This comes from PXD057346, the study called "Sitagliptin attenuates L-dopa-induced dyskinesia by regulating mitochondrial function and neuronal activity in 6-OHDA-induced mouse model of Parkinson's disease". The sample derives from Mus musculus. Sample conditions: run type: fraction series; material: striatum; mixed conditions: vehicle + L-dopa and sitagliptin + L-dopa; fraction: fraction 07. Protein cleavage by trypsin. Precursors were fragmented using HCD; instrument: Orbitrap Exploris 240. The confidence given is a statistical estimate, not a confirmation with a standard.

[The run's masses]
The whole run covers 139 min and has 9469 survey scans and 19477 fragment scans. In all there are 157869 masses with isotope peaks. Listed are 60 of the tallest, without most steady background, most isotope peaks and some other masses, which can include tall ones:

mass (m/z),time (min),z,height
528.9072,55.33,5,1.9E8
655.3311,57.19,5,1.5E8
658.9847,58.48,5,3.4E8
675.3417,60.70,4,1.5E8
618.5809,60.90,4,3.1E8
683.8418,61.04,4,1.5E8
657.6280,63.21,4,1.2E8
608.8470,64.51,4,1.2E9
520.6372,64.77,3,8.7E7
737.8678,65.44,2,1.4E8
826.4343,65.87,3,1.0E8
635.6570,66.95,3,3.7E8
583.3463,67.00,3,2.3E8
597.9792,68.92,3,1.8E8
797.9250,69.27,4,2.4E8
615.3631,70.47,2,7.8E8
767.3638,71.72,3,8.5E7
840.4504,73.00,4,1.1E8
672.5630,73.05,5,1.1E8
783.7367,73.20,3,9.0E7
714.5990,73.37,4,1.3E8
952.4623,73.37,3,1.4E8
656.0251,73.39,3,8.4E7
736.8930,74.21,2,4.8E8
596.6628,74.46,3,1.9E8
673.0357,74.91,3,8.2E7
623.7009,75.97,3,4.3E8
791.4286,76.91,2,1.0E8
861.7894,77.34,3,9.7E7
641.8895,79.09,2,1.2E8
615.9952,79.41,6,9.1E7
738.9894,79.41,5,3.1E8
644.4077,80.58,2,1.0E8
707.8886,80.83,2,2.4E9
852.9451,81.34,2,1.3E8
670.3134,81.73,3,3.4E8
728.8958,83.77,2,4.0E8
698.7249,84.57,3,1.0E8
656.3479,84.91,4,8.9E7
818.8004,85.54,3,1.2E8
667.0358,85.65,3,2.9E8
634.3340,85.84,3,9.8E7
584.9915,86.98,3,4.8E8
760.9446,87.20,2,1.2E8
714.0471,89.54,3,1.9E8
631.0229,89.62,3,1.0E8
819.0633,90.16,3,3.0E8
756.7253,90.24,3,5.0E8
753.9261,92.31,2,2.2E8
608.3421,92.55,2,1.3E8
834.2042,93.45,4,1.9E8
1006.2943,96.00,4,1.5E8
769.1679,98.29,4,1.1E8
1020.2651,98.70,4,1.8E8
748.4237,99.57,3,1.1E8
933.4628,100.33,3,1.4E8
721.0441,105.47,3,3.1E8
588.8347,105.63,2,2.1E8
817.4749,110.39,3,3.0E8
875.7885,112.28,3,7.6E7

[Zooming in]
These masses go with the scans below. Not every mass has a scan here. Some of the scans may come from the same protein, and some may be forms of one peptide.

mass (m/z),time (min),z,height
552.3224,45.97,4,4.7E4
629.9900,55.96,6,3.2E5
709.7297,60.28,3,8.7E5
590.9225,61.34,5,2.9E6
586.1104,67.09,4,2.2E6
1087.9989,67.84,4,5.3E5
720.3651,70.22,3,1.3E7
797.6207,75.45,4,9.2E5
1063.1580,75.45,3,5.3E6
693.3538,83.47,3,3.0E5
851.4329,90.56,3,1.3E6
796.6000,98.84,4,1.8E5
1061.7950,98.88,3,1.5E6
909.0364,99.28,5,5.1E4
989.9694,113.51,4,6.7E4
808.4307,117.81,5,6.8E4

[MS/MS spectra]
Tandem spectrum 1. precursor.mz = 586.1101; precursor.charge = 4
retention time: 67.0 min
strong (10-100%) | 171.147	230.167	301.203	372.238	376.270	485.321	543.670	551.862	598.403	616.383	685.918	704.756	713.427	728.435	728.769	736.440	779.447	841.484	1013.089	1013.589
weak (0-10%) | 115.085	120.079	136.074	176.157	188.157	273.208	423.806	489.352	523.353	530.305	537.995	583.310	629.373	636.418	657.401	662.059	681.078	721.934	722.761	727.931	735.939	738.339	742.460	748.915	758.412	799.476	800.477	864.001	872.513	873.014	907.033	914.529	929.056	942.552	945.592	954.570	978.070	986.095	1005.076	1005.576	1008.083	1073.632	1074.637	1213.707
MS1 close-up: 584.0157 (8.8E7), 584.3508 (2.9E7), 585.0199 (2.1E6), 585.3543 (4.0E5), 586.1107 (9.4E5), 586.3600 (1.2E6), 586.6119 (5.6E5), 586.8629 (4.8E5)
Best candidate: [TMT6plex]-AALLDQIREGAQLK[TMT6plex]K[TMT6plex]
Certainty: 98%
Source protein: Actin nucleation-promoting factor WASL (Wasl, Q91YD9)
Labelled peaks: y1+ (376.270), y3++ (423.806), y5++ (523.353), y6++ (551.862), y7++ (616.383), y10+++ (543.670), y11++ (872.513), y12++ (929.056), y13+++ (657.401), y14+++ (681.078), b1+ (301.203), b2+ (372.238), b3+ (485.321), b4+ (598.403), b5+ (713.427), b6+ (841.484), b7+ (954.570), y8-NH3++ (685.918), y9-NH3++ (742.460), y11-NH3++ (864.001), a1+ (273.208), whole tag (230.167), y11++ 13C (873.014)

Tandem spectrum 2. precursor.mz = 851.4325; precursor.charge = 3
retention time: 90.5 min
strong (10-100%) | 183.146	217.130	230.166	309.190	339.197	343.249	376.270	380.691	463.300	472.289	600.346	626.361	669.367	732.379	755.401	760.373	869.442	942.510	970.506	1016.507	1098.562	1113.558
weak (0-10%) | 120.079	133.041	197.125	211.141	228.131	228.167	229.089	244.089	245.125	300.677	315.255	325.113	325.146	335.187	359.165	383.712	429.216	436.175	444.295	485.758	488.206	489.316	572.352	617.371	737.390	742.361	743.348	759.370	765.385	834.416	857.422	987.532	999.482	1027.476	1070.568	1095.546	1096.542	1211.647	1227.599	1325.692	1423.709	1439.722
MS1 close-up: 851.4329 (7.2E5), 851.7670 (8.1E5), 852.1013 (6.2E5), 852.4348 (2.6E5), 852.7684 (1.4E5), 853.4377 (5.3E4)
Best candidate: [TMT6plex]-LEQC[Carbamidomethyl]PLQLNNPFNEYSK[TMT6plex]
Certainty: 99%
Source protein: Target of rapamycin complex 2 subunit MAPKAP1 (Mapkap1, Q8BKH7)
Labelled peaks: y1+ (376.270), y2+ (463.300), y3+ (626.361), y4+ (755.401), y5+ (869.442), y6+ (1016.507), y7+ (1113.558), y8+ (1227.599), b1+ (343.249), b2+ (472.289), b3+ (600.346), b4+ (760.373), b5+ (857.422), b6+ (970.506), b7+ (1098.562), b8+ (1211.647), b9+ (1325.692), b10+ (1439.722), y4-H2O+ (737.390), y6-NH3+ (999.482), y7-H2O+ (1095.546), y7-NH3+ (1096.542), b4-H2O+ (742.361), b4-NH3+ (743.348), a1+ (315.255), a2+ (444.295), a3+ (572.352), a4+ (732.379), a6+ (942.510), a7+ (1070.568), internal-PL-CO (183.146), internal-PL (211.141), internal-PF-CO (217.130), internal-LN (228.131), internal-NN (229.089), internal-NE (244.089), internal-PF (245.125), internal-PLQ (339.197), internal-NPF (359.165), internal-PFNE (488.206), immonium F (120.079), immonium C(cam) (133.041), whole tag (230.166)

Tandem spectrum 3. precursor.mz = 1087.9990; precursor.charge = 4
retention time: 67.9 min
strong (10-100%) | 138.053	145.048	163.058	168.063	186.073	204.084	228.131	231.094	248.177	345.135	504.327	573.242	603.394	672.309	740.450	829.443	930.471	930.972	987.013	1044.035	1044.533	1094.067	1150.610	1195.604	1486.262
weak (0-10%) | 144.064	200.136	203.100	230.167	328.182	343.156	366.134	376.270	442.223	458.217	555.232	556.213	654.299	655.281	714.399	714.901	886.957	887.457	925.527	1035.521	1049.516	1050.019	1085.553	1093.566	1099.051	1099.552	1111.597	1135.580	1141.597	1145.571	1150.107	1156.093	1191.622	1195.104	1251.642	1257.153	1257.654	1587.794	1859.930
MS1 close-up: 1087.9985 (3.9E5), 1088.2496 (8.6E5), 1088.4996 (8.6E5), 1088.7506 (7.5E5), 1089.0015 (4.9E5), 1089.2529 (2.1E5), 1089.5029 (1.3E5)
Best candidate: unidentified

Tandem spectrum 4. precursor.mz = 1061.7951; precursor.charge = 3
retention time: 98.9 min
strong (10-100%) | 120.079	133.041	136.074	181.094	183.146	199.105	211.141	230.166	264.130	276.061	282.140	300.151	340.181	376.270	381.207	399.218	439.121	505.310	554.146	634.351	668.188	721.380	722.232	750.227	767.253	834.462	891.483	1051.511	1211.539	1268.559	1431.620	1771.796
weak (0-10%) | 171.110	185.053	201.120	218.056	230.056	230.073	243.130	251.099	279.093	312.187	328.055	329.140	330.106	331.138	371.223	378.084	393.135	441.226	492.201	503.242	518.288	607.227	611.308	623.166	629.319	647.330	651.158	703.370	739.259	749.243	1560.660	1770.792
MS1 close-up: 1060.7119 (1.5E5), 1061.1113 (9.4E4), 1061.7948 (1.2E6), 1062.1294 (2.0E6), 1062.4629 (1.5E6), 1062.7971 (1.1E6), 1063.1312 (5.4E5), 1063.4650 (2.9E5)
Best candidate: C[Carbamidomethyl]DYDNVPTTVFTPLEYGC[Carbamidomethyl]C[Carbamidomethyl]GLSEEK[TMT6plex]
Certainty: 99%
Source protein: Thioredoxin reductase 1, cytoplasmic (Txnrd1, Q9JMH6)
Labelled peaks: y1+ (376.270), y2+ (505.310), y3+ (634.351), y4+ (721.380), y5+ (834.462), y6+ (891.483), y7+ (1051.511), y8+ (1211.539), y9+ (1268.559), y10+ (1431.620), y11+ (1560.660), y13+ (1770.792), b2+ (276.061), b3+ (439.121), b4+ (554.146), b5+ (668.188), b6+ (767.253), y4-H2O+ (703.370), b5-NH3+ (651.158), b6-H2O+ (749.243), b6-NH3+ (750.227), a1+ (133.041), a6+ (739.259), internal-GL (171.110), internal-PT-H2O (181.094), internal-PL-CO (183.146), internal-PT (199.105), internal-TV (201.120), internal-PL (211.141), internal-GC[Carbamidomethyl] (218.056), internal-DN (230.073), internal-LE (243.130), internal-DY-CO (251.099), internal-DY (279.093), internal-PTT-H2O (282.140), internal-PTT (300.151), internal-TPL (312.187), internal-DNV (329.140), internal-C[Carbamidomethyl]GL (331.138), internal-PLE (340.181), internal-GC[Carbamidomethyl]C[Carbamidomethyl] (378.084), internal-YDN (393.135), internal-VPTT (399.218), internal-TPLE (441.226), internal-YDNV (492.201), internal-PLEY (503.242), internal-PTTVFT (647.330), immonium F (120.079), immonium Y (136.074), whole tag (230.166), y13+ 13C (1771.796)

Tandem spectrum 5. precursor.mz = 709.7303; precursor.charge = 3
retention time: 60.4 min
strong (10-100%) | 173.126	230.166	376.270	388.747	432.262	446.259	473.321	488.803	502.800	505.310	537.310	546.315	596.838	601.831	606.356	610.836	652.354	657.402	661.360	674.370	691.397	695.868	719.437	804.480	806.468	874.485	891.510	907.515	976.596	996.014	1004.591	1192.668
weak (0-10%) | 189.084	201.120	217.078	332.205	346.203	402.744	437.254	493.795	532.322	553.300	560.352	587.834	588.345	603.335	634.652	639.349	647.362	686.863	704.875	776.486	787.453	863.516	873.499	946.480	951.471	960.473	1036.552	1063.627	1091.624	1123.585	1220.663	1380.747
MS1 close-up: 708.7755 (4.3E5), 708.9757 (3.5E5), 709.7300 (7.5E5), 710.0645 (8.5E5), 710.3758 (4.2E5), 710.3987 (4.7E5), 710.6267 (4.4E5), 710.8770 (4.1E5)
Best candidate: [TMT6plex]-RYAALSLSETSLTEK[TMT6plex]
Certainty: 99%
Source protein: Apical junction component 1 homolog (Ajm1, A2AJA9)
Labelled peaks: y1+ (376.270), y2+ (505.310), y3+ (606.356), y4+ (719.437), y5+ (806.468), y6+ (907.515), y7+ (1036.552), y8+ (1123.585), b4+ (691.397), b4++ (346.203), b5+ (804.480), b5++ (402.744), b6+ (891.510), b6++ (446.259), b7+ (1004.591), b7++ (502.800), b8+ (1091.624), b8++ (546.315), b9+ (1220.663), b9++ (610.836), b10++ (661.360), b11++ (704.875), y3-H2O+ (588.345), b3-NH3+ (603.335), b4-NH3+ (674.370), b5-NH3+ (787.453), b6-H2O+ (873.499), b6-NH3+ (874.485), b6-H2O++ (437.254), b7-H2O++ (493.795), b8-H2O++ (537.310), b9-H2O++ (601.831), b10-H2O++ (652.354), b11-H2O++ (695.868), a5+ (776.486), a6+ (863.516), a7+ (976.596), a8+ (1063.627), a9+ (1192.668), internal-LS-CO (173.126), internal-TS (189.084), internal-LS (201.120), internal-SE (217.078), whole tag (230.166)

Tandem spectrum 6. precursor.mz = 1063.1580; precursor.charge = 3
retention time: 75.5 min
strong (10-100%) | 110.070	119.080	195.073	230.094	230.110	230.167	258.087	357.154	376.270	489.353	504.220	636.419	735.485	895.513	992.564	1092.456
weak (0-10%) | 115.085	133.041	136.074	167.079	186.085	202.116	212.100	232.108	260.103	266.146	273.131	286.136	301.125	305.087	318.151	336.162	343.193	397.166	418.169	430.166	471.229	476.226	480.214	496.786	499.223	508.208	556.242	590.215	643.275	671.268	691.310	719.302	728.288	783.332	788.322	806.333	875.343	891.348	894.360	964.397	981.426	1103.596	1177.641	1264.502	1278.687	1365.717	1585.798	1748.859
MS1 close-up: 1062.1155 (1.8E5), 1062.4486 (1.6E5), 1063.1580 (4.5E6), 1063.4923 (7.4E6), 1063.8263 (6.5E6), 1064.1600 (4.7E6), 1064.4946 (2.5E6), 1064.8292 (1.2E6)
Best candidate: TQLGDC[Carbamidomethyl]SGIGDPTHYGYSTGQPC[Carbamidomethyl]VFIK[TMT6plex]
Certainty: 99%
Source protein: Sodium/potassium-transporting ATPase subunit beta-2 (Atp1b2, P14231)
Labelled peaks: y1+ (376.270), y2+ (489.353), y3+ (636.419), y4+ (735.485), y5+ (895.513), y6+ (992.564), y6++ (496.786), y8+ (1177.641), y9+ (1278.687), y10+ (1365.717), y12+ (1585.798), y13+ (1748.859), b2+ (230.110), b3+ (343.193), y7-NH3+ (1103.596), b2-H2O+ (212.100), a2+ (202.116), internal-GQ (186.085), internal-PC[Carbamidomethyl]-CO (230.094), internal-C[Carbamidomethyl]V-CO (232.108), internal-PC[Carbamidomethyl] (258.087), internal-C[Carbamidomethyl]V (260.103), internal-HY-CO (273.131), internal-LGD (286.136), internal-HY (301.125), internal-C[Carbamidomethyl]SG (305.087), internal-PTH-H2O (318.151), internal-PTH (336.162), internal-PC[Carbamidomethyl]V (357.154), internal-C[Carbamidomethyl]SGI (418.169), internal-PTHY (499.223), internal-PC[Carbamidomethyl]VF (504.220), internal-PTHYG (556.242), internal-PTHYGY (719.302), immonium H (110.070), immonium C(cam) (133.041), immonium Y (136.074), whole tag (230.167)

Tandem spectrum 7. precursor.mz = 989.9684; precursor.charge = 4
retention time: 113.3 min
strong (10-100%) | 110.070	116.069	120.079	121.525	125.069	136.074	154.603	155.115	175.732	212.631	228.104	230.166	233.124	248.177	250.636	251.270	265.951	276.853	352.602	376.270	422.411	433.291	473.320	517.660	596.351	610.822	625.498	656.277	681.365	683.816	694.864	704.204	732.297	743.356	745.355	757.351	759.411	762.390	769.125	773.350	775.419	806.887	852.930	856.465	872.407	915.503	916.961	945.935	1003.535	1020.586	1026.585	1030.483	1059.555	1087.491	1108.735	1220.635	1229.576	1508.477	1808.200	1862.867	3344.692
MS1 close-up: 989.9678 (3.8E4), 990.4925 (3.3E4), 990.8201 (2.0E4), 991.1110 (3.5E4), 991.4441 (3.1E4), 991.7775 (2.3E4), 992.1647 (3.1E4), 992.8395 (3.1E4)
Best candidate: [TMT6plex]-RDEDAENLGHFVMFPAN[Deamidated]GSIDLMYFPYYGK[TMT6plex] isolated at M+1
Certainty: 90%
Source protein: Sodium/potassium-transporting ATPase subunit beta-2 (Atp1b2, P14231)
Labelled peaks: y1+ (376.270), y2+ (433.291), y3+ (596.351), y4+ (759.411), y5+ (856.465), y6+ (1003.535), b4+ (745.355), b9+ (1229.576), b10++ (683.816), b11++ (757.351), b12++ (806.887), b13++ (872.407), b14++ (945.935), b17++ (1087.491), b19+++ (773.350), immonium H (110.070), immonium F (120.079), immonium Y (136.074), whole tag (230.166)

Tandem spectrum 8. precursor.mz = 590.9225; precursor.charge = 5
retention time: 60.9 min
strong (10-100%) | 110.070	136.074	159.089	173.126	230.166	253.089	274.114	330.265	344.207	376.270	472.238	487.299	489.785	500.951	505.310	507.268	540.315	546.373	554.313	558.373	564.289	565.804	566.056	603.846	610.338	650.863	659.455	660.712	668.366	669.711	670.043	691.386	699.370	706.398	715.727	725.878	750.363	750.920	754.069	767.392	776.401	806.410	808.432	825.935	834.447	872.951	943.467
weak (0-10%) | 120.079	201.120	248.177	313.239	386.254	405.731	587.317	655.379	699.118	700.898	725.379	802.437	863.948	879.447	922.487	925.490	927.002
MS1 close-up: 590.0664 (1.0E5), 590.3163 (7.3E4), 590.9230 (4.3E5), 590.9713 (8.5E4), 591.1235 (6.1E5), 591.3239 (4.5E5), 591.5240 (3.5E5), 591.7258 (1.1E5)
Best candidate: [TMT6plex]-NYGWK[TMT6plex]VEDTVK[TMT6plex]HDWEK[TMT6plex]
Certainty: 99%
Source protein: Thioredoxin reductase 1, cytoplasmic (Txnrd1, Q9JMH6)
Labelled peaks: y1+ (376.270), y2+ (505.310), y3+ (691.386), y4+ (806.410), y5+ (943.467), y5++ (472.238), y6++ (650.863), y8++ (750.920), y8+++ (500.951), y9++ (808.432), y10++ (872.951), y11++ (922.487), b1+ (344.207), b2+ (507.268), b3+ (564.289), b4+ (750.363), b5++ (554.313), b6++ (603.846), b7++ (668.366), b8++ (725.878), b9++ (776.401), b10++ (825.935), b11+++ (670.043), b12+++ (715.727), b13+++ (754.069), y2-H2O+ (487.299), y10-H2O++ (863.948), b9-H2O++ (767.392), parent-H2O^5 (587.317), internal-TV-CO (173.126), internal-TV (201.120), internal-HD (253.089), internal-TVK[TMT6plex] (558.373), internal-K[TMT6plex]HD (610.338), immonium H (110.070), immonium Y (136.074), immonium W (159.089), whole tag (230.166)

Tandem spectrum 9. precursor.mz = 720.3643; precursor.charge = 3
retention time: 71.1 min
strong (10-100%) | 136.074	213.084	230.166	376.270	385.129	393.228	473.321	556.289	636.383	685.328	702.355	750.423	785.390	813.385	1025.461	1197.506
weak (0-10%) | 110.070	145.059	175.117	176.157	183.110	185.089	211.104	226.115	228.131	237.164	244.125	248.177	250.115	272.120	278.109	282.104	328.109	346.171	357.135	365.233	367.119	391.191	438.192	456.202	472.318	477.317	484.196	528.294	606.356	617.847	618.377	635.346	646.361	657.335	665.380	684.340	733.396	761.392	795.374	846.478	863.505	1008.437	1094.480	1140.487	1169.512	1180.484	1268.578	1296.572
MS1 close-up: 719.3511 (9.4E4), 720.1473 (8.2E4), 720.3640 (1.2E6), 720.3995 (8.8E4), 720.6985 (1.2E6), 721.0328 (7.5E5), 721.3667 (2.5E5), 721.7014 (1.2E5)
Best candidate: [TMT6plex]-YYEQPDN[Deamidated]GVLNYPK[TMT6plex]
Certainty: 98%
Source protein: Sodium/potassium-transporting ATPase subunit beta-2 (Atp1b2, P14231)
Labelled peaks: y1+ (376.270), y2+ (473.321), y2++ (237.164), y3+ (636.383), y4+ (750.423), y5+ (863.505), b1+ (393.228), b2+ (556.289), b3+ (685.328), b4+ (813.385), b6+ (1025.461), b7+ (1140.487), b8+ (1197.506), b9+ (1296.572), y4-NH3+ (733.396), y5-NH3+ (846.478), b4-H2O+ (795.374), b6-NH3+ (1008.437), b8-NH3+ (1180.484), a1+ (365.233), a2+ (528.294), a3+ (657.335), a4+ (785.390), a8+ (1169.512), a9+ (1268.578), internal-PD-CO (185.089), internal-PD (213.084), internal-QP (226.115), internal-LN (228.131), internal-NY-CO (250.115), internal-N[Deamidated]GV (272.120), internal-NY (278.109), internal-PDN[Deamidated] (328.109), internal-PDN[Deamidated]G (385.129), internal-LNY (391.191), internal-PDN[Deamidated]GV (484.196), immonium Y (136.074), whole tag (230.166)

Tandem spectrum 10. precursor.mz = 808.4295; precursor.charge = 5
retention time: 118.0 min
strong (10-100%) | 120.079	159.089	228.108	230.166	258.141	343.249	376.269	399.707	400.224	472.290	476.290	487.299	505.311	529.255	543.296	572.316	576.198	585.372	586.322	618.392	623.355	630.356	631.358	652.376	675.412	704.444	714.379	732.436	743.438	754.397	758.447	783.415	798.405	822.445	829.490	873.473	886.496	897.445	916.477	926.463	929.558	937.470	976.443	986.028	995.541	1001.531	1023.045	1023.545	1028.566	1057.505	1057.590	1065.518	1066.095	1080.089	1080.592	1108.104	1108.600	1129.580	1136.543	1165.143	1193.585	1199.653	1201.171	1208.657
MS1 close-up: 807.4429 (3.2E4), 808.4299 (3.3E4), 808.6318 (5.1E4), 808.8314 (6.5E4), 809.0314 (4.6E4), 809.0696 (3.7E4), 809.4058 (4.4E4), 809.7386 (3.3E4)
Best candidate: [TMT6plex]-LELFPVELEK[TMT6plex]DSEGLGISIIGM[Oxidation]GAGADM[Oxidation]GLEK[TMT6plex]
Certainty: 90%
Source protein: Neurabin-2 (Ppp1r9b, Q6R891)
Labelled peaks: y1+ (376.269), y2+ (505.311), y3+ (618.392), y4+ (675.412), y5+ (822.445), y6+ (937.470), y8+ (1065.518), y10+ (1193.585), b1+ (343.249), b2+ (472.290), b3+ (585.372), b4+ (732.436), b5+ (829.490), b7+ (1057.590), b11++ (886.496), b14++ (1023.045), b16++ (1108.104), y2-H2O+ (487.299), y5-CH4SO+ (758.447), y6-CH4SO+ (873.473), y8-CH4SO+ (1001.531), y10-CH4SO+ (1129.580), b13-NH3++ (986.028), b18-NH3++ (1199.653), a4+ (704.444), internal-GIS (258.141), immonium F (120.079), whole tag (230.166), b16++ 13C (1108.600)

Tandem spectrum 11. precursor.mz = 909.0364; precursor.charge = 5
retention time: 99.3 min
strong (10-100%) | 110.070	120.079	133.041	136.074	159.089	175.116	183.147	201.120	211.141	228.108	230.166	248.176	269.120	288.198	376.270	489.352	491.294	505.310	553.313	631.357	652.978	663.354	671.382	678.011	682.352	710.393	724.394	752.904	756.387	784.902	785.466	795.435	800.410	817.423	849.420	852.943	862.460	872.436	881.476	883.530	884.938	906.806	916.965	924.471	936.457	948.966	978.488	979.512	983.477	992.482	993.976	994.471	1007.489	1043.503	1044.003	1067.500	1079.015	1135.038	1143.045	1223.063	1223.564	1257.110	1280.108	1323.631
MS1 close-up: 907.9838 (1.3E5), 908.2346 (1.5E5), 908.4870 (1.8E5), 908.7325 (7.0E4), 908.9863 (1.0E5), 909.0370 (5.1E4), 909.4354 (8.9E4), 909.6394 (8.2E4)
Best candidate: [TMT6plex]-M[Oxidation]EK[TMT6plex]LEGYWGEAQSLC[Carbamidomethyl]QAVDEHLRETQAQYQALER
Certainty: 90%
Source protein: Neurabin-2 (Ppp1r9b, Q6R891)
Labelled peaks: y1+ (175.116), y8+ (978.488), y15++ (936.457), y16++ (993.976), y17++ (1043.503), y18++ (1079.015), y19++ (1143.045), y20++ (1223.063), b5++ (553.313), b7++ (663.354), b8++ (756.387), b9++ (784.902), b10++ (849.420), b11++ (884.938), b12++ (948.966), b13++ (992.482), b13-H2O++ (983.477), immonium H (110.070), immonium C(cam) (133.041), immonium Y (136.074), immonium W (159.089), whole tag (230.166), y16++ 13C (994.471), y20++ 13C (1223.564)

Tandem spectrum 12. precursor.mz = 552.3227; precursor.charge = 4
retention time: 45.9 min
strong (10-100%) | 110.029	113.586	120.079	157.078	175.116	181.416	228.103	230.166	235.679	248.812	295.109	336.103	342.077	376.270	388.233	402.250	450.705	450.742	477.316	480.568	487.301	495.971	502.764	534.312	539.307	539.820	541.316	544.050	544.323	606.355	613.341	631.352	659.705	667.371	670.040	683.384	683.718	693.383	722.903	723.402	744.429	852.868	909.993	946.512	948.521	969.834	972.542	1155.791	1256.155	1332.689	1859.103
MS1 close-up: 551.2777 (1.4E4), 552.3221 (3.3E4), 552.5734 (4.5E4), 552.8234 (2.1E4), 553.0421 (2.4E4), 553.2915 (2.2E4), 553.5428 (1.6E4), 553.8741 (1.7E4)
Best candidate: [TMT6plex]-GTVGSILDRK[TMT6plex]DETK[TMT6plex]
Certainty: 99%
Source protein: ATP-binding cassette sub-family E member 1 (Abce1, P61222)
Labelled peaks: y1+ (376.270), y2+ (477.316), y3+ (606.355), y5++ (539.820), b2+ (388.233), b3+ (487.301), b4+ (544.323), b5+ (631.352), b6+ (744.429), b8+ (972.542), b10+++ (495.971), b11+++ (534.312), b5-H2O+ (613.341), whole tag (230.166)

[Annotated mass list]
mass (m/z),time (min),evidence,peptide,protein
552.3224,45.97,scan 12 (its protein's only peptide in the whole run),[TMT6plex]-GTVGSILDRK[TMT6plex]DETK[TMT6plex],Abce1 (rests on one peptide)
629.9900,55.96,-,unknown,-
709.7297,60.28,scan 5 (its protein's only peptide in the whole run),[TMT6plex]-RYAALSLSETSLTEK[TMT6plex],Ajm1 (rests on one peptide)
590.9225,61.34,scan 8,[TMT6plex]-NYGWK[TMT6plex]VEDTVK[TMT6plex]HDWEK[TMT6plex],Txnrd1
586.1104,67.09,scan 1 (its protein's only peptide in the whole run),[TMT6plex]-AALLDQIREGAQLK[TMT6plex]K[TMT6plex],Wasl (rests on one peptide)
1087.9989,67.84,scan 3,unknown,-
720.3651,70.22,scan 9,[TMT6plex]-YYEQPDN[Deamidated]GVLNYPK[TMT6plex],Atp1b2
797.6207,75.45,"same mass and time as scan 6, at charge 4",TQLGDC[Carbamidomethyl]SGIGDPTHYGYSTGQPC[Carbamidomethyl]VFIK[TMT6plex],Atp1b2
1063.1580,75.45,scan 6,TQLGDC[Carbamidomethyl]SGIGDPTHYGYSTGQPC[Carbamidomethyl]VFIK[TMT6plex],Atp1b2
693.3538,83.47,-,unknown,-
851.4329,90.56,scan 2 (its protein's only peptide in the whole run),[TMT6plex]-LEQC[Carbamidomethyl]PLQLNNPFNEYSK[TMT6plex],Mapkap1 (rests on one peptide)
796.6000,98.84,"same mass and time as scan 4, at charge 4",C[Carbamidomethyl]DYDNVPTTVFTPLEYGC[Carbamidomethyl]C[Carbamidomethyl]GLSEEK[TMT6plex],Txnrd1
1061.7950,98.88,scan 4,C[Carbamidomethyl]DYDNVPTTVFTPLEYGC[Carbamidomethyl]C[Carbamidomethyl]GLSEEK[TMT6plex],Txnrd1
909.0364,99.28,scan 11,[TMT6plex]-M[Oxidation]EK[TMT6plex]LEGYWGEAQSLC[Carbamidomethyl]QAVDEHLRETQAQYQALER,Ppp1r9b
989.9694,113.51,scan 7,[TMT6plex]-RDEDAENLGHFVMFPAN[Deamidated]GSIDLMYFPYYGK[TMT6plex] isolated at M+1,Atp1b2
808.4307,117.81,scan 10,[TMT6plex]-LELFPVELEK[TMT6plex]DSEGLGISIIGM[Oxidation]GAGADM[Oxidation]GLEK[TMT6plex],Ppp1r9b

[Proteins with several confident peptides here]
- Scans 4 and 8: 2 peptides of Thioredoxin reductase 1, cytoplasmic (Txnrd1, Q9JMH6). These scans cover residues 199-214 and 479-503 of its 613 residues.
- Scans 6, 7 and 9: 3 peptides of Sodium/potassium-transporting ATPase subunit beta-2 (Atp1b2, P14231). These scans cover residues 134-147, 155-181 and 204-233 of its 290 residues.
- Scans 10 and 11: 2 peptides of Neurabin-2 (Ppp1r9b, Q6R891). These scans cover residues 492-523 and 720-753 of its 817 residues.